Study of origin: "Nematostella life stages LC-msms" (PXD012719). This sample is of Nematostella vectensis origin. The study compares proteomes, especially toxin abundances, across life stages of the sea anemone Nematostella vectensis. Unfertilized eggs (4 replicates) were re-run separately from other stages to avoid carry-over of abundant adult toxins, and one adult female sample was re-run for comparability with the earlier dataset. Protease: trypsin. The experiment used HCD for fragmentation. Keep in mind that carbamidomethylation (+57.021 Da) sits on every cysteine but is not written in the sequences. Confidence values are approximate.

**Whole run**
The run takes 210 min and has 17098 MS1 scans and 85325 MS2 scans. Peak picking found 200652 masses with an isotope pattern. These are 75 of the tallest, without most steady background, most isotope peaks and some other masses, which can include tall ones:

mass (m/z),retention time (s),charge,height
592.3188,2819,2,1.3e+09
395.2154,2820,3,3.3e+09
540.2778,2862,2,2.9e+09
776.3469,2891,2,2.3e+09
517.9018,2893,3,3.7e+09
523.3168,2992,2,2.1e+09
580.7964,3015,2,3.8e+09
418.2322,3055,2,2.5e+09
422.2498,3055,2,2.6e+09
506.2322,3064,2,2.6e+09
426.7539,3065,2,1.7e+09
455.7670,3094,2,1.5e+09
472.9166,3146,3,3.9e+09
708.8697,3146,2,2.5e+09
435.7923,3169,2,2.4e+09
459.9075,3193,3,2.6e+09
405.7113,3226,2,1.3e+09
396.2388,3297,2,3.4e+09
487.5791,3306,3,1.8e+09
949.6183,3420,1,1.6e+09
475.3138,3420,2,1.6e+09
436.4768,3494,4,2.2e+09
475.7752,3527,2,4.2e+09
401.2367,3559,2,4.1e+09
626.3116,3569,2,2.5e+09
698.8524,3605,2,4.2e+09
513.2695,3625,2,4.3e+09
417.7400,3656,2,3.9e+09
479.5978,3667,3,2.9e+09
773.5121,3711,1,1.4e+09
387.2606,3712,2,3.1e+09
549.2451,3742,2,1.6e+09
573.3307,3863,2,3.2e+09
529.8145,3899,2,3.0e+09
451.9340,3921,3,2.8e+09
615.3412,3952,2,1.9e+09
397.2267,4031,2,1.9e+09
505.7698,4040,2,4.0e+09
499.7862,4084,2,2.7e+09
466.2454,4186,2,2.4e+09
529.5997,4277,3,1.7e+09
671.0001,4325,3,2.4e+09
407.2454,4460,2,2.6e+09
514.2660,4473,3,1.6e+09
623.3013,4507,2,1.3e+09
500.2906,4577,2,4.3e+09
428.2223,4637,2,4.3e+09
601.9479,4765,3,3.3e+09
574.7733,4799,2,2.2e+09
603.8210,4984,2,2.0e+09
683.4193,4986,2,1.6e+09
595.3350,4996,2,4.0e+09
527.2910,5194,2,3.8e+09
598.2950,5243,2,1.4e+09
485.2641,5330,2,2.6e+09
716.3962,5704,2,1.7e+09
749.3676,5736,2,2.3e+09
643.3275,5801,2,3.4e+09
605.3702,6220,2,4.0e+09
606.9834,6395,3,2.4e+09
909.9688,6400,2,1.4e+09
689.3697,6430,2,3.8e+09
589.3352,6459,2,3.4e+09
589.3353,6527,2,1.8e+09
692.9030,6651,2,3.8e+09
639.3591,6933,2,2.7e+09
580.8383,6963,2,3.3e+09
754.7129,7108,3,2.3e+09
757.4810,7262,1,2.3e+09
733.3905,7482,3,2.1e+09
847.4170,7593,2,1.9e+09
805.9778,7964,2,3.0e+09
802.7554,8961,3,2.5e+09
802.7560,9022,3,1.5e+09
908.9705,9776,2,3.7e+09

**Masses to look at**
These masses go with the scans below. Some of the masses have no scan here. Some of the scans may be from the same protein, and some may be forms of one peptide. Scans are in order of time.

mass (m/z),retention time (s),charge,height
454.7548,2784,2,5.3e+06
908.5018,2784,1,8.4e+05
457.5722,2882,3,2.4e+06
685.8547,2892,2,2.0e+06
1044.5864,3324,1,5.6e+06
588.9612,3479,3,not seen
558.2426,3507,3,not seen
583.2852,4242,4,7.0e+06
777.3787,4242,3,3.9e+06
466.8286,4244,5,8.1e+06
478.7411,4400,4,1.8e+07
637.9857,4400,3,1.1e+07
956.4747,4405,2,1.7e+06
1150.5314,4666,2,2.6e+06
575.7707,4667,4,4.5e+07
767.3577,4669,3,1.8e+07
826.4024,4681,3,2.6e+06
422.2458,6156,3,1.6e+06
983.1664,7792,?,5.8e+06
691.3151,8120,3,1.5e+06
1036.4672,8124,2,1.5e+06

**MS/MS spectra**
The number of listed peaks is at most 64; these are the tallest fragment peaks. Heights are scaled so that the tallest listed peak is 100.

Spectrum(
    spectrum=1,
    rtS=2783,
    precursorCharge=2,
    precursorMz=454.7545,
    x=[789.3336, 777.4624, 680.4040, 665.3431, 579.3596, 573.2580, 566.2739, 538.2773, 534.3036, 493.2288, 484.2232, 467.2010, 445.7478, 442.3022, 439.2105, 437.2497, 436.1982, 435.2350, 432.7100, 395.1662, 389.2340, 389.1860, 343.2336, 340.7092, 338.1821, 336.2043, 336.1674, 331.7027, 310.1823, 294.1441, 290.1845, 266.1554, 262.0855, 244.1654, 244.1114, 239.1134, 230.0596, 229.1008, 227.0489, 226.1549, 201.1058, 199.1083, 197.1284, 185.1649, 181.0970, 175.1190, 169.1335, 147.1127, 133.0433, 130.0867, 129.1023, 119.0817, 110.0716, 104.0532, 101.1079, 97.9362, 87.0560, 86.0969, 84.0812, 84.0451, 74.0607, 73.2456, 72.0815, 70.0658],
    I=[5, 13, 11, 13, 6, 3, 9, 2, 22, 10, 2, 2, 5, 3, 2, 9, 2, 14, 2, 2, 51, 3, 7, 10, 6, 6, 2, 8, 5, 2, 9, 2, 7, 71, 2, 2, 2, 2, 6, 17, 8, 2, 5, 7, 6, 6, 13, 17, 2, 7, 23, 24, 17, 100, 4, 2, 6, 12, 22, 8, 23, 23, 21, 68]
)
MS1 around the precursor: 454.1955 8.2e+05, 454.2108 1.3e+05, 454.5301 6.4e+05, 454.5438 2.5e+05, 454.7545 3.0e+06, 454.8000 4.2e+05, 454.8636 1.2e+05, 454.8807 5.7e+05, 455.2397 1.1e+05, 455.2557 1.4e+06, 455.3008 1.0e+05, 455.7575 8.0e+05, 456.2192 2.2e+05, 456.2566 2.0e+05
Match: MPTHVVPK, probability 0.99
From: UMOD/GP2/OIT3-like D8C domain-containing protein (NEMVEDRAFT_v1g242253, A7S1S9)
Ions assigned: 70.0658 Imm-P, 72.0815 Imm-V, 74.0607 Imm-T, 84.0812 Imm-K-NH3, 101.1079 Imm-K, 104.0532 Imm-M, 110.0716 Imm-H, 129.1023 y1-H2O, 130.0867 y1-NH3, 147.1127 y1, 169.1335 int. VP-CO, 181.0970 int. PT-H2O, 197.1284 int. VP, 199.1083 int. PT, 201.1058 a2, 226.1549 y2-H2O, 229.1008 b2, 239.1134 int. TH, 244.1654 y2, 290.1845 y5++, 331.7027 y6-H2O++, 336.1674 int. PTH, 336.2043 int. HVV, 338.1821 int. THV, 340.7092 y6++, 343.2336 y3, 389.2340 y7++, 435.2350 int. PTHV, 437.2497 int. THVV, 439.2105 a4, 442.3022 y4, 445.7478 precursor-H2O++, 467.2010 b4, 534.3036 int. PTHVV, 538.2773 a5, 566.2739 b5, 579.3596 y5, 665.3431 b6, 680.4040 y6, 777.4624 y7

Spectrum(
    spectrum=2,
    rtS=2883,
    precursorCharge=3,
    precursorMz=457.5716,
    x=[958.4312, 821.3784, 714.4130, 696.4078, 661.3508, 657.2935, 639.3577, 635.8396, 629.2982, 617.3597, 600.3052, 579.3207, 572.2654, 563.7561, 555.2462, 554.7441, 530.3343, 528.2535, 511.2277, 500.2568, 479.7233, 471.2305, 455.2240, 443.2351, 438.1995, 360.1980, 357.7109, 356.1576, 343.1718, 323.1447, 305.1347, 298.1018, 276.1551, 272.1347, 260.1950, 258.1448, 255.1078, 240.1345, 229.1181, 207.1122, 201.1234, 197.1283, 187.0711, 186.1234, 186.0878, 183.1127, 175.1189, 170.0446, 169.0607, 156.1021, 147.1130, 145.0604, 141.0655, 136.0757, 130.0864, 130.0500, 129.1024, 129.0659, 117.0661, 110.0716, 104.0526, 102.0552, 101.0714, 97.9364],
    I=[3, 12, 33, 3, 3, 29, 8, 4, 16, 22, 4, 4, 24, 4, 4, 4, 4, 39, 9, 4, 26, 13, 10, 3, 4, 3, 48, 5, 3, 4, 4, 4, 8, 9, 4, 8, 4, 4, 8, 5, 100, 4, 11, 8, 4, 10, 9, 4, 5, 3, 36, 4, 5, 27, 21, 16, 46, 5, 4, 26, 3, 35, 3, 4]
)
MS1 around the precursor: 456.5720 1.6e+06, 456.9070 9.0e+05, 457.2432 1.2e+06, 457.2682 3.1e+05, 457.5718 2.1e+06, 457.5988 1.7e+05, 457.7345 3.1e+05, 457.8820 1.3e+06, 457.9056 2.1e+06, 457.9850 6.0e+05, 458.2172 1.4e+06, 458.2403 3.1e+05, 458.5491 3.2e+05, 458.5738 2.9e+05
Match: DRAQGEPSGNVLK, probability 0.99
From: UMOD/GP2/OIT3-like D8C domain-containing protein (NEMVEDRAFT_v1g242253, A7S1S9)
Ions assigned: 101.0714 Imm-Q, 102.0552 Imm-E, 129.1024 y1-H2O, 130.0864 y1-NH3, 147.1130 y1, 255.1078 b2-NH3, 260.1950 y2, 272.1347 b2, 343.1718 b3, 356.1576 int. PSGN, 357.7109 y7++, 443.2351 a4, 455.2240 int. PSGNV, 471.2305 b4, 500.2568 a5, 511.2277 b5-NH3, 528.2535 b5, 530.3343 y5, 617.3597 y6, 629.2982 a6, 657.2935 b6, 696.4078 y7-H2O, 714.4130 y7

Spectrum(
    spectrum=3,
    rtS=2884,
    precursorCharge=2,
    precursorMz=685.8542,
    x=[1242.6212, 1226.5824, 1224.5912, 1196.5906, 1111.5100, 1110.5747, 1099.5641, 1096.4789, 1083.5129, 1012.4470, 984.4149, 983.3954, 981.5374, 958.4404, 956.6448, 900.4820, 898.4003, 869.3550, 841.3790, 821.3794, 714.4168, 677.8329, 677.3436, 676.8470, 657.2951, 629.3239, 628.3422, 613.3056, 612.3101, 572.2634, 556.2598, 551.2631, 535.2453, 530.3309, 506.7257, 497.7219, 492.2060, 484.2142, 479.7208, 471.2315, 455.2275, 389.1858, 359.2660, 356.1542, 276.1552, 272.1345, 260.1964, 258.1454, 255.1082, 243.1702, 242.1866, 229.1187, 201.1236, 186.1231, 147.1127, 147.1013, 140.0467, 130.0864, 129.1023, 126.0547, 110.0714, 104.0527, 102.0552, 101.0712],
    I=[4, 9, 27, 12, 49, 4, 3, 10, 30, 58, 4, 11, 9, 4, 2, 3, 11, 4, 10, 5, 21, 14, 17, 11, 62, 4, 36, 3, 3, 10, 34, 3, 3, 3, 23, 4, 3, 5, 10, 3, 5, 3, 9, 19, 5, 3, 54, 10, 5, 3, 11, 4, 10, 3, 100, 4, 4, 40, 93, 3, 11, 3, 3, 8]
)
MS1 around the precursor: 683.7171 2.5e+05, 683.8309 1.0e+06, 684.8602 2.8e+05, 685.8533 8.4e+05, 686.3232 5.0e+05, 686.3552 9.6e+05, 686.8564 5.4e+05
The same neutral mass as scan 2, in a different charge state and at about the same time. Shared peaks include that scan's b2, b4, b6, y1, y2, y5 and y7.
Match: DRAQGEPSGNVLK, probability 0.99
From: UMOD/GP2/OIT3-like D8C domain-containing protein (NEMVEDRAFT_v1g242253, A7S1S9)
Ions assigned: 101.0712 Imm-Q, 102.0552 Imm-E, 129.1023 y1-H2O, 130.0864 y1-NH3, 147.1127 y1, 242.1866 y2-H2O, 243.1702 y2-NH3, 255.1082 b2-NH3, 260.1964 y2, 272.1345 b2, 356.1542 int. PSGN, 359.2660 y3, 455.2275 int. PSGNV, 471.2315 b4, 497.7219 b10-H2O++, 506.7257 b10++, 530.3309 y5, 556.2598 b11++, 628.3422 y12++, 657.2951 b6, 676.8470 precursor-H2O++, 677.3436 precursor-NH3++, 714.4168 y7, 841.3790 b8, 898.4003 b9, 900.4820 y9, 1012.4470 b10, 1083.5129 a11, 1099.5641 y11, 1111.5100 b11, 1224.5912 b12

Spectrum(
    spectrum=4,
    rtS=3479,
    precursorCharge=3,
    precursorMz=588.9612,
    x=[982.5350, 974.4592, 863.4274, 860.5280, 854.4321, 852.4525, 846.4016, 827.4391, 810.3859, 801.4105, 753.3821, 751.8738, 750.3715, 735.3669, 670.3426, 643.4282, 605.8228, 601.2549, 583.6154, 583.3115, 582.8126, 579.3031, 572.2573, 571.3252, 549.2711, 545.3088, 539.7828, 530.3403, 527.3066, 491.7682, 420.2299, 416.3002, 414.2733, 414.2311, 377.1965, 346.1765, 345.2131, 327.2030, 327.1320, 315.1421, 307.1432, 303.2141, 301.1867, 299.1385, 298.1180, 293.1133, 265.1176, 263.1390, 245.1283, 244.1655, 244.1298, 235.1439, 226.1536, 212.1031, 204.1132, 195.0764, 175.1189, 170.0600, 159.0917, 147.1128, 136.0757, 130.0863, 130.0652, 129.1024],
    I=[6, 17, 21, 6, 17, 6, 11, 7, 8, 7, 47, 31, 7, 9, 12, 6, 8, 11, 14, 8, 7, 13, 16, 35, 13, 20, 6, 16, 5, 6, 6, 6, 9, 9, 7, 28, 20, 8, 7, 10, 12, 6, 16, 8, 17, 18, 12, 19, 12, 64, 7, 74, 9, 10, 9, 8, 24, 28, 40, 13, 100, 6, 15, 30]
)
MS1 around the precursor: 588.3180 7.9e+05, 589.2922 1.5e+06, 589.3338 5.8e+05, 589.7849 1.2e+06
Match: YVYELDKTPACHLR, probability 0.99
From: UMOD/GP2/OIT3-like D8C domain-containing protein (NEMVEDRAFT_v1g242253, A7S1S9)
Ions assigned: 136.0757 Imm-Y, 175.1189 y1, 235.1439 a2, 245.1283 b2-H2O, 263.1390 b2, 327.2030 int. KTP, 377.1965 y6++, 491.7682 y8++, 605.8228 y10++, 670.3426 y11++, 751.8738 y12++, 753.3821 y6, 801.4105 y13++, 854.4321 y7, 982.5350 y8

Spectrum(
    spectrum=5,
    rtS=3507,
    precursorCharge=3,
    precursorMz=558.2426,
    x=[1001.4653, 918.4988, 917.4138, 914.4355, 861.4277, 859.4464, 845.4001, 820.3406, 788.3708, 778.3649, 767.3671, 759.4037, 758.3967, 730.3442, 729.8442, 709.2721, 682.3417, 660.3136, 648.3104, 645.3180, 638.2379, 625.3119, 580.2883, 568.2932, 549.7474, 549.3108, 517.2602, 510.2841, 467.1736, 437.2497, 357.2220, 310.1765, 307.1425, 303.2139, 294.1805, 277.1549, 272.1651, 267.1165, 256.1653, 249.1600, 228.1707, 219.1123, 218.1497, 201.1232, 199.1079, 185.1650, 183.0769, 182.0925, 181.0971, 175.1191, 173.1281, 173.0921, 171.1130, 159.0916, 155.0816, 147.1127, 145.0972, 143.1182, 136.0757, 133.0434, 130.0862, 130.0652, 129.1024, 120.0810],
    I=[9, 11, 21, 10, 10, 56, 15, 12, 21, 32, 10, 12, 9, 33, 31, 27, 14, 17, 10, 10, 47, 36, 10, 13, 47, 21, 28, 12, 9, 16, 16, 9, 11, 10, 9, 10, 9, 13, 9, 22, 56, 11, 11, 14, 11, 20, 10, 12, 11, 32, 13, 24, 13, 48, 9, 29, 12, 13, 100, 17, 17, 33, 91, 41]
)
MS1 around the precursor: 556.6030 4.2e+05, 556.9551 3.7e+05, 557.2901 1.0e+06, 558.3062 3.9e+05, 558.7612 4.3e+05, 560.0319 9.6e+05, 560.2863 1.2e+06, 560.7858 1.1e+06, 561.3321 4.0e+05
Match: RTVCFNWAGNCCK, probability 0.99
From: UMOD/GP2/OIT3-like D8C domain-containing protein (NEMVEDRAFT_v1g242253, A7S1S9)
Ions assigned: 120.0810 Imm-F, 129.1024 y1-H2O, 130.0862 y1-NH3, 133.0434 Imm-C(cam), 147.1127 y1, 159.0916 Imm-W, 307.1425 y2, 357.2220 b3, 467.1736 y3, 638.2379 y5, 709.2721 y6, 778.3649 b6

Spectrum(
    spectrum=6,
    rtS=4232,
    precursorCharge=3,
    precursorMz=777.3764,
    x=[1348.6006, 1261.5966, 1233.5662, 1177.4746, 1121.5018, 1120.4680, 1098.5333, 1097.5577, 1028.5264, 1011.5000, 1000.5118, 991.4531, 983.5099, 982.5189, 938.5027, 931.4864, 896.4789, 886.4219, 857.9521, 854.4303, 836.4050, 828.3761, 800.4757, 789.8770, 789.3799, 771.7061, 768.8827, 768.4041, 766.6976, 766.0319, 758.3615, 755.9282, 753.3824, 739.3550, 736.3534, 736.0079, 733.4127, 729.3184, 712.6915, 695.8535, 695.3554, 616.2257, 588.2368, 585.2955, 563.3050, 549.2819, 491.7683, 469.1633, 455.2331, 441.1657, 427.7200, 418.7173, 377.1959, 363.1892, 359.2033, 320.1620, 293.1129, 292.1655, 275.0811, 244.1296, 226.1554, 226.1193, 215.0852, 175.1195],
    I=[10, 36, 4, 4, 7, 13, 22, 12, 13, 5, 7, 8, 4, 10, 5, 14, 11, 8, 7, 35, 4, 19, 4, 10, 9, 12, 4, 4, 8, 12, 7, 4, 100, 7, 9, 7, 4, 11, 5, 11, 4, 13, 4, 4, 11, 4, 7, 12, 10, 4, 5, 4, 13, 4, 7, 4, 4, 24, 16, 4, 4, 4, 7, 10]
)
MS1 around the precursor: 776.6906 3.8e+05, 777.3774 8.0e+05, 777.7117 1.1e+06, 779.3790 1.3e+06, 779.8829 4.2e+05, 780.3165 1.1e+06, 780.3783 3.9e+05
Match: NCGHFLVYELDKTPACHLR, probability 0.99
From: UMOD/GP2/OIT3-like D8C domain-containing protein (NEMVEDRAFT_v1g242253, A7S1S9)
Ions assigned: 175.1195 y1, 244.1296 int. DK, 275.0811 b2, 293.1129 int. YE, 377.1959 y6++, 418.7173 y7-H2O++, 427.7200 y7++, 441.1657 a4, 469.1633 b4, 491.7683 y8++, 549.2819 y9++, 585.2955 y4, 588.2368 a5, 616.2257 b5, 729.3184 b6, 736.3534 y6-NH3, 753.3824 y6, 771.7061 precursor-NH3+++, 789.3799 b13++, 789.8770 b13++ iso1, 828.3761 b7, 836.4050 y7-H2O, 854.4303 y7, 857.9521 y14++, 931.4864 y15++, 982.5189 y8, 991.4531 b8, 1028.5264 y17++, 1097.5577 y9, 1233.5662 b10, 1348.6006 b11

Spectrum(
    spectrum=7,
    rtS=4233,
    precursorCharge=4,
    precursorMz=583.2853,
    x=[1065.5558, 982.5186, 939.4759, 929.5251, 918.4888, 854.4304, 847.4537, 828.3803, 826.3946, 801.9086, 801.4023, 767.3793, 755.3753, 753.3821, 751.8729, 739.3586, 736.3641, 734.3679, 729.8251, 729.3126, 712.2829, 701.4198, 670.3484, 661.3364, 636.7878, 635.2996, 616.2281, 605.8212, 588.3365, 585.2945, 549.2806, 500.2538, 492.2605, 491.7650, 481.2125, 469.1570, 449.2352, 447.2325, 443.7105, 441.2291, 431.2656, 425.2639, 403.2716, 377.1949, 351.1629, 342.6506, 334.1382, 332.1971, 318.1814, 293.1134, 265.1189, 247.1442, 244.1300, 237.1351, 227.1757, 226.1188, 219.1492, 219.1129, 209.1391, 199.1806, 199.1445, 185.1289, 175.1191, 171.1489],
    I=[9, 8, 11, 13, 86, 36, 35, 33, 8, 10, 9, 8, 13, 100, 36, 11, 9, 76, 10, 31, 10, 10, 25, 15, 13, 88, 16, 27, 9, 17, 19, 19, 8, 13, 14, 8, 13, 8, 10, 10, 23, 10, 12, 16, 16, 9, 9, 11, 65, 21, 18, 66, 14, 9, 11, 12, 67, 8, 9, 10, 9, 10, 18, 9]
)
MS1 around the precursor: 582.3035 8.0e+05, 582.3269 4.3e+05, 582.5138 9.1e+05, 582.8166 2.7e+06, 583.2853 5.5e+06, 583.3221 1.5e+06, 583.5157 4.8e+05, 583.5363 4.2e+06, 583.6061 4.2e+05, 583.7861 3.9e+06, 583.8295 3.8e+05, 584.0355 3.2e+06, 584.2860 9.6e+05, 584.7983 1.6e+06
Same neutral mass as scan 6, at another charge and at about the same time. Recurring here: that scan's y1, y4, y6, y6++, y7, y8, y8++ and y9++.
Match: NCGHFLVYELDKTPACHLR, probability 0.99
From: UMOD/GP2/OIT3-like D8C domain-containing protein (NEMVEDRAFT_v1g242253, A7S1S9)
Ions assigned: 175.1191 y1, 377.1949 y6++, 425.2639 y3, 447.2325 y11+++, 469.1570 b4, 491.7650 y8++, 549.2806 y9++, 585.2945 y4, 605.8212 y10++, 616.2281 b5, 661.3364 y11-H2O++, 670.3484 y11++, 712.2829 b6-NH3, 729.3126 b6, 736.3641 y6-NH3, 739.3586 y18+++, 751.8729 y12++, 753.3821 y6, 801.4023 y13++, 801.9086 y13++ iso1, 828.3803 b7, 854.4304 y7, 982.5186 y8

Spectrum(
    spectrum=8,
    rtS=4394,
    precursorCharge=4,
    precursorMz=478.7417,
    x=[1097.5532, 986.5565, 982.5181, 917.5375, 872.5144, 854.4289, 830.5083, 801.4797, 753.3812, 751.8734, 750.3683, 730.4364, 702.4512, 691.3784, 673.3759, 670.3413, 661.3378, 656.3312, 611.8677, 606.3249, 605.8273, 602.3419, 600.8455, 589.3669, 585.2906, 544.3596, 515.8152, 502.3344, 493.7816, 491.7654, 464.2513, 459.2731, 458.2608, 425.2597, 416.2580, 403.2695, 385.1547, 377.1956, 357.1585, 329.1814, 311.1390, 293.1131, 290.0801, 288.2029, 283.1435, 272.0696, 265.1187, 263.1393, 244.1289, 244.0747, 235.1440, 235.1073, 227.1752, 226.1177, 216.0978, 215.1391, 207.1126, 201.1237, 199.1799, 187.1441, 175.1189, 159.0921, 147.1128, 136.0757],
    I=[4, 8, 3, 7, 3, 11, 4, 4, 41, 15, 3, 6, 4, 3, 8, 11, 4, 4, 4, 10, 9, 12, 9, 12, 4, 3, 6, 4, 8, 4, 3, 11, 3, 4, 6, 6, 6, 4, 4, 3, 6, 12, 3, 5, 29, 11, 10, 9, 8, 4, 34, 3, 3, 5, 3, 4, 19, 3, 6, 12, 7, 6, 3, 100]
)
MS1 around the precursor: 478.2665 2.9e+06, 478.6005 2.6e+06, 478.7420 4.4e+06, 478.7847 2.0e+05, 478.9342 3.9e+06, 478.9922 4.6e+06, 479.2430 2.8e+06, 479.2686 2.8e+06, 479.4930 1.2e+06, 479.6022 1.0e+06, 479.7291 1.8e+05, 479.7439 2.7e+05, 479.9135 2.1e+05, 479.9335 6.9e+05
Compared with scan 4, the neutral mass is about 147.08 Da heavier. Shared peaks include scan 4's y6, y6++, y7, y8, y8++, y10++, y11++ and y12++.
Match: FYVYELDKTPACHLR, probability 0.99
From: UMOD/GP2/OIT3-like D8C domain-containing protein (NEMVEDRAFT_v1g242253, A7S1S9)
Ions assigned: 136.0757 Imm-Y, 175.1189 y1, 235.1440 int. YV-CO, 244.1289 int. DK, 263.1393 int. YV, 265.1187 int. YE-CO, 283.1435 a2, 288.2029 y2, 293.1131 int. YE, 311.1390 b2, 377.1956 y6++, 425.2597 y3, 458.2608 int. LDKT, 491.7654 y8++, 585.2906 y4, 605.8273 y10++, 606.3249 y10++ iso1, 656.3312 y5, 661.3378 y11-H2O++, 670.3413 y11++, 751.8734 y12++, 753.3812 y6, 854.4289 y7, 982.5181 y8, 1097.5532 y9

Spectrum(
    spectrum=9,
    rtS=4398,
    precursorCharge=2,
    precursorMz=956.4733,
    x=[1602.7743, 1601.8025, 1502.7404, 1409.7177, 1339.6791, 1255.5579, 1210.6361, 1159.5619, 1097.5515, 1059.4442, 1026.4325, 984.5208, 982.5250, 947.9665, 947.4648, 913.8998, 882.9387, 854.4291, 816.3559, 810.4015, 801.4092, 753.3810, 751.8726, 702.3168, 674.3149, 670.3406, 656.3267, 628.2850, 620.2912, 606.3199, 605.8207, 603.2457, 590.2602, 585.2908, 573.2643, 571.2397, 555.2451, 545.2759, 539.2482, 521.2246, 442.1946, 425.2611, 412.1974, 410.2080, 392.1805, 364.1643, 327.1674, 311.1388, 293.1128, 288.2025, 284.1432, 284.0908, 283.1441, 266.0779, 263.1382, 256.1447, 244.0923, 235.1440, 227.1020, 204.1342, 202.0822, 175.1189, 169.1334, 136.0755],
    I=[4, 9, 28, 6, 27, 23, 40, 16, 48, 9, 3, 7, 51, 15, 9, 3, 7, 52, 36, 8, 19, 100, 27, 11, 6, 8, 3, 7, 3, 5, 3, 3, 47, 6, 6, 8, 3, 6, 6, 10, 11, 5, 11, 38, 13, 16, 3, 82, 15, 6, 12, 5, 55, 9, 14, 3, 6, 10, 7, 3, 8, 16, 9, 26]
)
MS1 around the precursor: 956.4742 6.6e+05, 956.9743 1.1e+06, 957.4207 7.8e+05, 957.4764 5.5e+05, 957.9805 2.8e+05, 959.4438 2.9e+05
Same neutral mass as scan 8, in a different charge state and at about the same time. Shared peaks include that scan's y5, y6, y7, y8, y9, y10++, y11++ and y12++.
Match: FYVYELDKTPACHLR, probability 0.99
From: UMOD/GP2/OIT3-like D8C domain-containing protein (NEMVEDRAFT_v1g242253, A7S1S9)
Ions assigned: 136.0755 Imm-Y, 175.1189 y1, 235.1440 int. YV-CO, 263.1382 int. YV, 283.1441 a2, 288.2025 y2, 293.1128 int. YE, 311.1388 b2, 392.1805 int. VYE, 410.2080 b3, 425.2611 y3, 521.2246 int. YELD, 545.2759 a4, 555.2451 int. YVYE, 573.2643 b4, 585.2908 y4, 605.8207 y10++, 656.3267 y5, 670.3406 y11++, 674.3149 a5, 702.3168 b5, 751.8726 y12++, 753.3810 y6, 801.4092 y13++, 854.4291 y7, 882.9387 y14++, 947.4648 precursor-H2O++, 947.9665 precursor-NH3++, 982.5250 y8, 1097.5515 y9, 1159.5619 b9, 1210.6361 y10, 1339.6791 y11, 1502.7404 y12, 1601.8025 y13

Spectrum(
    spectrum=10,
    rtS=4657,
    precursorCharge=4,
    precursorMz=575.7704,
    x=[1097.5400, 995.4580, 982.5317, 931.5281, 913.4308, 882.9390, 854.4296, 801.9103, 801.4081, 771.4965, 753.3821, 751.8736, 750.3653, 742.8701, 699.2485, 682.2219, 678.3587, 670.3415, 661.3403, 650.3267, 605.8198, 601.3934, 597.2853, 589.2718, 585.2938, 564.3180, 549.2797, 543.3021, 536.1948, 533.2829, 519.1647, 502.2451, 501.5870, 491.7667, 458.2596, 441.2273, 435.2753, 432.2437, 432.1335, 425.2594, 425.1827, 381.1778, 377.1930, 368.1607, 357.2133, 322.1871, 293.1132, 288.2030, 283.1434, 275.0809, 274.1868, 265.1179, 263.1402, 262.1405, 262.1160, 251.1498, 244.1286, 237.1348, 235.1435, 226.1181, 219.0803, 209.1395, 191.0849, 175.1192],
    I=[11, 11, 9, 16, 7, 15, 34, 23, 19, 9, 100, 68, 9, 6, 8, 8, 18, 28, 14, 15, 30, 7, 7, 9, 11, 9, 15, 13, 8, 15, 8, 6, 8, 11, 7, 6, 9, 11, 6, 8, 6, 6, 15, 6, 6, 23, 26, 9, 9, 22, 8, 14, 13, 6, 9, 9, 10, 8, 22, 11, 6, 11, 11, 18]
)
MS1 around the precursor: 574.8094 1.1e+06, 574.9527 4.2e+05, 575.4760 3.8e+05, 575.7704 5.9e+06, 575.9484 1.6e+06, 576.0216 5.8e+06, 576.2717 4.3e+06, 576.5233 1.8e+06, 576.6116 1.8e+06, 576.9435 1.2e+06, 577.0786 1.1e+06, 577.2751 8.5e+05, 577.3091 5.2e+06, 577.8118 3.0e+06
Relative to scan 8, this peptide measures about 388.11 Da heavier. Recurring here: scan 8's y6++, y7, y8, y8++, y9, y10++, y11++ and y12++. Moved by the same mass: that scan's b2 to 699.2485 (b6 here).
Match: NCGGFYVYELDKTPACHLR, probability 0.99
From: UMOD/GP2/OIT3-like D8C domain-containing protein (NEMVEDRAFT_v1g242253, A7S1S9)
Ions assigned: 175.1192 y1, 235.1435 int. YV-CO, 244.1286 int. DK, 251.1498 int. HL, 262.1160 int. GGF, 263.1402 int. YV, 265.1179 int. YE-CO, 275.0809 b2, 288.2030 y2, 293.1132 int. YE, 357.2133 int. LDK, 368.1607 int. GFY, 377.1930 y6++, 425.1827 int. GGFY, 425.2594 y3, 458.2596 int. LDKT, 491.7667 y8++, 501.5870 y12+++, 519.1647 b5-NH3, 536.1948 b5, 549.2797 y9++, 585.2938 y4, 605.8198 y10++, 661.3403 y11-H2O++, 670.3415 y11++, 682.2219 b6-NH3, 699.2485 b6, 742.8701 y12-H2O++, 751.8736 y12++, 753.3821 y6, 801.4081 y13++, 801.9103 y13++ iso1, 854.4296 y7, 882.9390 y14++, 982.5317 y8, 1097.5400 y9

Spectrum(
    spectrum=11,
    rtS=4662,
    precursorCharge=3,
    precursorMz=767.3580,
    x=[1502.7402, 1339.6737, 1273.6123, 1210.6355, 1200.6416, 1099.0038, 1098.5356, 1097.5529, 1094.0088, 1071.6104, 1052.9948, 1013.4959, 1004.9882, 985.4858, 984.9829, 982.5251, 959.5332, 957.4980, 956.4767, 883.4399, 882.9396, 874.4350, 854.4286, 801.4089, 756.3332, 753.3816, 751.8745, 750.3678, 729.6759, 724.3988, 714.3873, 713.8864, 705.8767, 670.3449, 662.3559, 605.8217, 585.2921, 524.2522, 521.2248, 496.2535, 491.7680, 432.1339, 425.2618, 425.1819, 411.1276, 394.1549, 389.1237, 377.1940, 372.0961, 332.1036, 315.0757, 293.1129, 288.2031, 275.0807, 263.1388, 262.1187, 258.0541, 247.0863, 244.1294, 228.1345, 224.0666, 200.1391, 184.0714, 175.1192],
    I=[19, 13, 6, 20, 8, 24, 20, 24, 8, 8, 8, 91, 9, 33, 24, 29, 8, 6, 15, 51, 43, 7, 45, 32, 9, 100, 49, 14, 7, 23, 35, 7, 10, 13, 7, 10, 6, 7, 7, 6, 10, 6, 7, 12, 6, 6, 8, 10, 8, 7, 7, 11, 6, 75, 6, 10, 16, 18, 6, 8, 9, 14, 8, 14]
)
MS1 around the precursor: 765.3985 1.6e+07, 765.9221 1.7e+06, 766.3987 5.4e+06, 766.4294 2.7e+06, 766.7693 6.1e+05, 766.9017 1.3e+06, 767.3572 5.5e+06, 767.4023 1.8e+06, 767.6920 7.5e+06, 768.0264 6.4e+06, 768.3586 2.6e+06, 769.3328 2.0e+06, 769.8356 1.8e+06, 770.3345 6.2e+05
Same neutral mass as scan 10, in a different charge state and at about the same time. The peaks in common include scan 10's y8, y8++, y9, y10++, y11++, y12++, y13++ and y14++.
Match: NCGGFYVYELDKTPACHLR, probability 0.99
From: UMOD/GP2/OIT3-like D8C domain-containing protein (NEMVEDRAFT_v1g242253, A7S1S9)
Ions assigned: 175.1192 y1, 244.1294 int. DK, 247.0863 a2, 258.0541 b2-NH3, 262.1187 int. GGF, 263.1388 int. YV, 275.0807 b2, 288.2031 y2, 293.1129 int. YE, 315.0757 b3-NH3, 332.1036 b3, 372.0961 b4-NH3, 377.1940 y6++, 389.1237 b4, 425.1819 int. GGFY, 425.2618 y3, 491.7680 y8++, 521.2248 int. YELD, 585.2921 y4, 605.8217 y10++, 670.3449 y11++, 751.8745 y12++, 753.3816 y6, 801.4089 y13++, 854.4286 y7, 874.4350 y14-NH3++, 882.9396 y14++, 883.4399 y14++ iso1, 956.4767 y15++, 982.5251 y8, 984.9829 y16++, 985.4858 y16++ iso1, 1004.9882 y17-NH3++, 1013.4959 y17++, 1097.5529 y9, 1210.6355 y10, 1339.6737 y11, 1502.7402 y12

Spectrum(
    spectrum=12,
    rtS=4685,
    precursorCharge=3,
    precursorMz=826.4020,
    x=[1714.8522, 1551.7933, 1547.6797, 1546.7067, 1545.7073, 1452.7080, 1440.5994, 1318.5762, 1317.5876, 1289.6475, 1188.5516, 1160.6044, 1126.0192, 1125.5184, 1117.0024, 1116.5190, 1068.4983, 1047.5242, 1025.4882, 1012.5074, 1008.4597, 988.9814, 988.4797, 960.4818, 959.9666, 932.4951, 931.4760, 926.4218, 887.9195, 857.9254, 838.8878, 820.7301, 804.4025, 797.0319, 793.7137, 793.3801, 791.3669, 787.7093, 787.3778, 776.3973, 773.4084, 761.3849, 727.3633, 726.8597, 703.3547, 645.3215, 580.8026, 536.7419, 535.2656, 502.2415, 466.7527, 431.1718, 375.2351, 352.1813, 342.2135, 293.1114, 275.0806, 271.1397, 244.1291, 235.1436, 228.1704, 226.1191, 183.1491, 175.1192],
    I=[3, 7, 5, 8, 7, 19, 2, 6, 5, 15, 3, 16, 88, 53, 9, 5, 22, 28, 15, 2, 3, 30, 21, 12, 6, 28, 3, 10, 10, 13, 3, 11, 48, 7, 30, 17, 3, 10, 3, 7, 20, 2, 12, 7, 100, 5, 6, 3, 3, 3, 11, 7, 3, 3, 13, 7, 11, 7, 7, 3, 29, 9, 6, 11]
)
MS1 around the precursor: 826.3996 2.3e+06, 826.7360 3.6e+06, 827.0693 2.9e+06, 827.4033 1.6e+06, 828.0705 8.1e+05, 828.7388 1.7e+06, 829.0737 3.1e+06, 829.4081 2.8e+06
Match: VKNCGGFYVYELDKTPACSLR, probability 0.99
From: UMOD/GP2/OIT3-like D8C domain-containing protein (NEMVEDRAFT_v1g242253, A7S1S9)
Ions assigned: 175.1192 y1, 228.1704 b2, 244.1291 int. DK, 275.0806 int. NC, 293.1114 int. YE, 342.2135 b3, 352.1813 y6++, 375.2351 y3, 466.7527 y8++, 502.2415 b4, 535.2656 y4, 580.8026 y10++, 645.3215 y11++, 703.3547 y6, 726.8597 y12++, 776.3973 y13++, 787.3778 y7-NH3, 793.3801 y20+++, 793.7137 y20+++ iso1, 804.4025 y7, 820.7301 precursor-NH3+++, 857.9254 y14++, 887.9195 b15++, 926.4218 b8, 932.4951 y8, 959.9666 y16++, 988.4797 y17++, 988.9814 y17++ iso1, 1008.4597 b9-NH3, 1025.4882 b9, 1047.5242 y9, 1068.4983 y18++, 1116.5190 y19-H2O++, 1117.0024 y19-NH3++, 1125.5184 y19++, 1126.0192 y19++ iso1, 1160.6044 y10, 1188.5516 b10, 1289.6475 y11, 1317.5876 b11, 1452.7080 y12, 1545.7073 b13, 1546.7067 b13 iso1, 1551.7933 y13, 1714.8522 y14

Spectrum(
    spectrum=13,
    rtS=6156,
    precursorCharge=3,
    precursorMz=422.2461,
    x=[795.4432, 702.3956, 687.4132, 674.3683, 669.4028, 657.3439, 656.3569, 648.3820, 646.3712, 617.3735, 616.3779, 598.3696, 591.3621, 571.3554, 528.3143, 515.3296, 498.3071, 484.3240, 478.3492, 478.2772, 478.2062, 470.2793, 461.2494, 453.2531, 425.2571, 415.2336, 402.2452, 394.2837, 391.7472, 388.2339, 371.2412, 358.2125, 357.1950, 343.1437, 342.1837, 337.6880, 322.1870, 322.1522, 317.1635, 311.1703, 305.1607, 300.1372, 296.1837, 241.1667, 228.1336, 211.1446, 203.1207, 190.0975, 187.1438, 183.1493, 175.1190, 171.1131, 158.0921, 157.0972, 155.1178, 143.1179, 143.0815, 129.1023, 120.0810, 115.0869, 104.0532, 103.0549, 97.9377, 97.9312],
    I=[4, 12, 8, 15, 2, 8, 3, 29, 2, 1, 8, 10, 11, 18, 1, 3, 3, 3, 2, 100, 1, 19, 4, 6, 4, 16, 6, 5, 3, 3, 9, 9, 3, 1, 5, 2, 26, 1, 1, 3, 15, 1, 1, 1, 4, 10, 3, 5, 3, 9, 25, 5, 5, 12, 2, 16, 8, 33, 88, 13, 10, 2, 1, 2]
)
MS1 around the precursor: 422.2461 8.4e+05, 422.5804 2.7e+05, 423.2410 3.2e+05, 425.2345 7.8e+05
Match: KMPLFGLGVFR, probability 0.99
From: NADP-dependent oxidoreductase domain-containing protein (NEMVEDRAFT_v1g117787, A7SGW6)
Ions assigned: 104.0532 Imm-M, 120.0810 Imm-F, 129.1023 int. GV-CO, 143.1179 int. GL-CO, 157.0972 int. GV, 158.0921 y1-NH3, 171.1131 int. GL, 175.1190 y1, 183.1493 int. PL-CO, 211.1446 int. PL, 228.1336 int. GLG, 296.1837 y5++, 305.1607 y2-NH3, 322.1870 y2, 337.6880 b6++, 342.1837 int. MPL, 357.1950 b3, 358.2125 int. PLF, 415.2336 int. PLFG, 453.2531 b4-NH3, 461.2494 y4-NH3, 470.2793 b4, 478.2772 y4, 528.3143 int. PLFGL, 591.3621 y5, 646.3712 a6, 648.3820 y6, 656.3569 b6-H2O, 657.3439 b6-NH3, 674.3683 b6, 795.4432 y7

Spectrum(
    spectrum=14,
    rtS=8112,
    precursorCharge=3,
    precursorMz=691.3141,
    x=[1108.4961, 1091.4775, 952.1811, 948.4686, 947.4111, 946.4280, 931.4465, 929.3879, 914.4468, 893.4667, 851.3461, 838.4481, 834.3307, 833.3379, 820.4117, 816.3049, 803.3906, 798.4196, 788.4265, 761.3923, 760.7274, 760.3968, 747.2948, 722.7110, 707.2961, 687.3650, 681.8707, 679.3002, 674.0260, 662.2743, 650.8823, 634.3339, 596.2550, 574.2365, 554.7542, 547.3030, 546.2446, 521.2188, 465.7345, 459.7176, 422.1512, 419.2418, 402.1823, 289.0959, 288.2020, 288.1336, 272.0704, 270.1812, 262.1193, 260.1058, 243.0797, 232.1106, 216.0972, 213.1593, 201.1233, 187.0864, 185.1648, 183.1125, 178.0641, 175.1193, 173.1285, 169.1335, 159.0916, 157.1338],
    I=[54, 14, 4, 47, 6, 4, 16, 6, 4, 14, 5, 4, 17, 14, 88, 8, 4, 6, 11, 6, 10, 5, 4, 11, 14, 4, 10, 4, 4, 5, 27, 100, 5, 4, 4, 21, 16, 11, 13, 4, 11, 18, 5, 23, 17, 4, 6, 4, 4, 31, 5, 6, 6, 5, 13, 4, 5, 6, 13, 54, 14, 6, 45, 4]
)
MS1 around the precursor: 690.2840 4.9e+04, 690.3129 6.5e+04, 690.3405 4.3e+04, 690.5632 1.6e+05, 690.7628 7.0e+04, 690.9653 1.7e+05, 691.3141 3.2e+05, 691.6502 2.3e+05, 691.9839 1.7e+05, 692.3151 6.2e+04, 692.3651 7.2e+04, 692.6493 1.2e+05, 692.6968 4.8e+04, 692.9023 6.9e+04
Match: VCFNWGSICQWSQMIR, probability 0.99
From: UMOD/GP2/OIT3-like D8C domain-containing protein (NEMVEDRAFT_v1g242253, A7S1S9)
Ions assigned: 159.0916 Imm-W, 173.1285 int. SI-CO, 175.1193 y1, 183.1125 int. SI-H2O, 201.1233 int. SI, 216.0972 int. SQ, 232.1106 a2, 260.1058 b2, 262.1193 int. FN, 288.2020 y2, 289.0959 int. CQ, 402.1823 int. ICQ, 419.2418 y3, 422.1512 int. CFN, 465.7345 y7-H2O++, 521.2188 b4, 546.2446 y8-NH3++, 547.3030 y4, 554.7542 y8++, 634.3339 y5, 679.3002 a5, 707.2961 b5, 747.2948 b6-NH3, 803.3906 y6-NH3, 820.4117 y6, 833.3379 b7-H2O, 834.3307 b7-NH3, 851.3461 b7, 931.4465 y7-NH3, 946.4280 b8-H2O, 947.4111 b8-NH3, 948.4686 y7, 1091.4775 y8-NH3, 1108.4961 y8

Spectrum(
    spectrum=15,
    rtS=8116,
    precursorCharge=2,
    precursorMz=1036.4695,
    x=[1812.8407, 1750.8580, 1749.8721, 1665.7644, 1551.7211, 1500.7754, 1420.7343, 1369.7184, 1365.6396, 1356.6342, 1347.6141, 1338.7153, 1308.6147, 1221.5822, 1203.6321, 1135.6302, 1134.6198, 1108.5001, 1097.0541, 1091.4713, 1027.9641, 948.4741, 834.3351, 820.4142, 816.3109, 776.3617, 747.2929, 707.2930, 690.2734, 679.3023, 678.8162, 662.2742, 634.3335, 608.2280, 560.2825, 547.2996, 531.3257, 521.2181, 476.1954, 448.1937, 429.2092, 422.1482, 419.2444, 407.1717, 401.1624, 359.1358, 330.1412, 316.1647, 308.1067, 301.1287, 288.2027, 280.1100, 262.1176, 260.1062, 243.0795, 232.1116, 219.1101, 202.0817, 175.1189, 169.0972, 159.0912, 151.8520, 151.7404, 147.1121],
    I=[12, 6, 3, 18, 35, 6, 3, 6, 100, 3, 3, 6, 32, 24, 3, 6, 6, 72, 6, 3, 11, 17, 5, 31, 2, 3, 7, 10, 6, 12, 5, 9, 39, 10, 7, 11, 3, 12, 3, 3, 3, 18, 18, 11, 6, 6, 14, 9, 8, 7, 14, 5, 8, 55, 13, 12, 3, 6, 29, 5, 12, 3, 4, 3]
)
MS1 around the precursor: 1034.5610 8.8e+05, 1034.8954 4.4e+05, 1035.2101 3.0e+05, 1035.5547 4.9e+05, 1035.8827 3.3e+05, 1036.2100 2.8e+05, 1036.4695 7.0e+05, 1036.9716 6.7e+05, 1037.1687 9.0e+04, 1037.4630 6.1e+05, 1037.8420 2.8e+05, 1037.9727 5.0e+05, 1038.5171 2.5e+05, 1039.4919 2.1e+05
Same neutral mass as scan 14, in a different charge state and at about the same time. Recurring here: that scan's y1, y2, y3, y4, y5, y6, y7 and y8.
Match: VCFNWGSICQWSQMIR, probability 0.99
From: UMOD/GP2/OIT3-like D8C domain-containing protein (NEMVEDRAFT_v1g242253, A7S1S9)
Ions assigned: 159.0912 Imm-W, 175.1189 y1, 232.1116 a2, 260.1062 b2, 262.1176 int. FN, 280.1100 int. CF-CO, 288.2027 y2, 301.1287 int. NW, 308.1067 int. CF, 407.1717 b3, 419.2444 y3, 422.1482 int. CFN, 521.2181 b4, 547.2996 y4, 608.2280 int. CFNW, 634.3335 y5, 679.3023 a5, 690.2734 b5-NH3, 707.2930 b5, 747.2929 b6-NH3, 776.3617 y12++, 820.4142 y6, 948.4741 y7, 1027.9641 precursor-NH3++, 1091.4713 y8-NH3, 1108.5001 y8, 1221.5822 y9, 1308.6147 y10, 1347.6141 y11-H2O, 1365.6396 y11, 1551.7211 y12, 1665.7644 y13, 1812.8407 y14

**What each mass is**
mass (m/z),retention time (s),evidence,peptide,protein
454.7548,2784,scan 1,MPTHVVPK,UMOD/GP2/OIT3-like D8C domain-containing protein (A7S1S9)
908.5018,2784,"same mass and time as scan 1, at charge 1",MPTHVVPK,UMOD/GP2/OIT3-like D8C domain-containing protein (A7S1S9)
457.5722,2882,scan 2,DRAQGEPSGNVLK,UMOD/GP2/OIT3-like D8C domain-containing protein (A7S1S9)
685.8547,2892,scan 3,DRAQGEPSGNVLK,UMOD/GP2/OIT3-like D8C domain-containing protein (A7S1S9)
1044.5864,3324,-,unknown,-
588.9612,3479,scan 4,YVYELDKTPACHLR,UMOD/GP2/OIT3-like D8C domain-containing protein (A7S1S9)
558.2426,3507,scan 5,RTVCFNWAGNCCK,UMOD/GP2/OIT3-like D8C domain-containing protein (A7S1S9)
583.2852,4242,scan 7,NCGHFLVYELDKTPACHLR,UMOD/GP2/OIT3-like D8C domain-containing protein (A7S1S9)
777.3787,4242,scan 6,NCGHFLVYELDKTPACHLR,UMOD/GP2/OIT3-like D8C domain-containing protein (A7S1S9)
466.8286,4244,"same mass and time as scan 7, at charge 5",NCGHFLVYELDKTPACHLR,UMOD/GP2/OIT3-like D8C domain-containing protein (A7S1S9)
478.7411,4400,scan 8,FYVYELDKTPACHLR,UMOD/GP2/OIT3-like D8C domain-containing protein (A7S1S9)
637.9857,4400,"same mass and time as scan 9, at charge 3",FYVYELDKTPACHLR,UMOD/GP2/OIT3-like D8C domain-containing protein (A7S1S9)
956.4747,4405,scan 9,FYVYELDKTPACHLR,UMOD/GP2/OIT3-like D8C domain-containing protein (A7S1S9)
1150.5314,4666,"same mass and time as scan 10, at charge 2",NCGGFYVYELDKTPACHLR,UMOD/GP2/OIT3-like D8C domain-containing protein (A7S1S9)
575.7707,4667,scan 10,NCGGFYVYELDKTPACHLR,UMOD/GP2/OIT3-like D8C domain-containing protein (A7S1S9)
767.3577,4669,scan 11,NCGGFYVYELDKTPACHLR,UMOD/GP2/OIT3-like D8C domain-containing protein (A7S1S9)
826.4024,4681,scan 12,VKNCGGFYVYELDKTPACSLR,UMOD/GP2/OIT3-like D8C domain-containing protein (A7S1S9)
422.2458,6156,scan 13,KMPLFGLGVFR,NADP-dependent oxidoreductase domain-containing protein (A7SGW6)
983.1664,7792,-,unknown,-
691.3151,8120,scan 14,VCFNWGSICQWSQMIR,UMOD/GP2/OIT3-like D8C domain-containing protein (A7S1S9)
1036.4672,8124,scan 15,VCFNWGSICQWSQMIR,UMOD/GP2/OIT3-like D8C domain-containing protein (A7S1S9)

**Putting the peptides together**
- Scans 1, 2, 3, 4, 5, 6, 7, 8, 9, 10, 11, 12, 14 and 15: 9 peptides of UMOD/GP2/OIT3-like D8C domain-containing protein (NEMVEDRAFT_v1g242253, A7S1S9). These scans cover residues 32-44, 66-73, 119-137, 248-284, 520-532 and 541-559 of its 666 residues.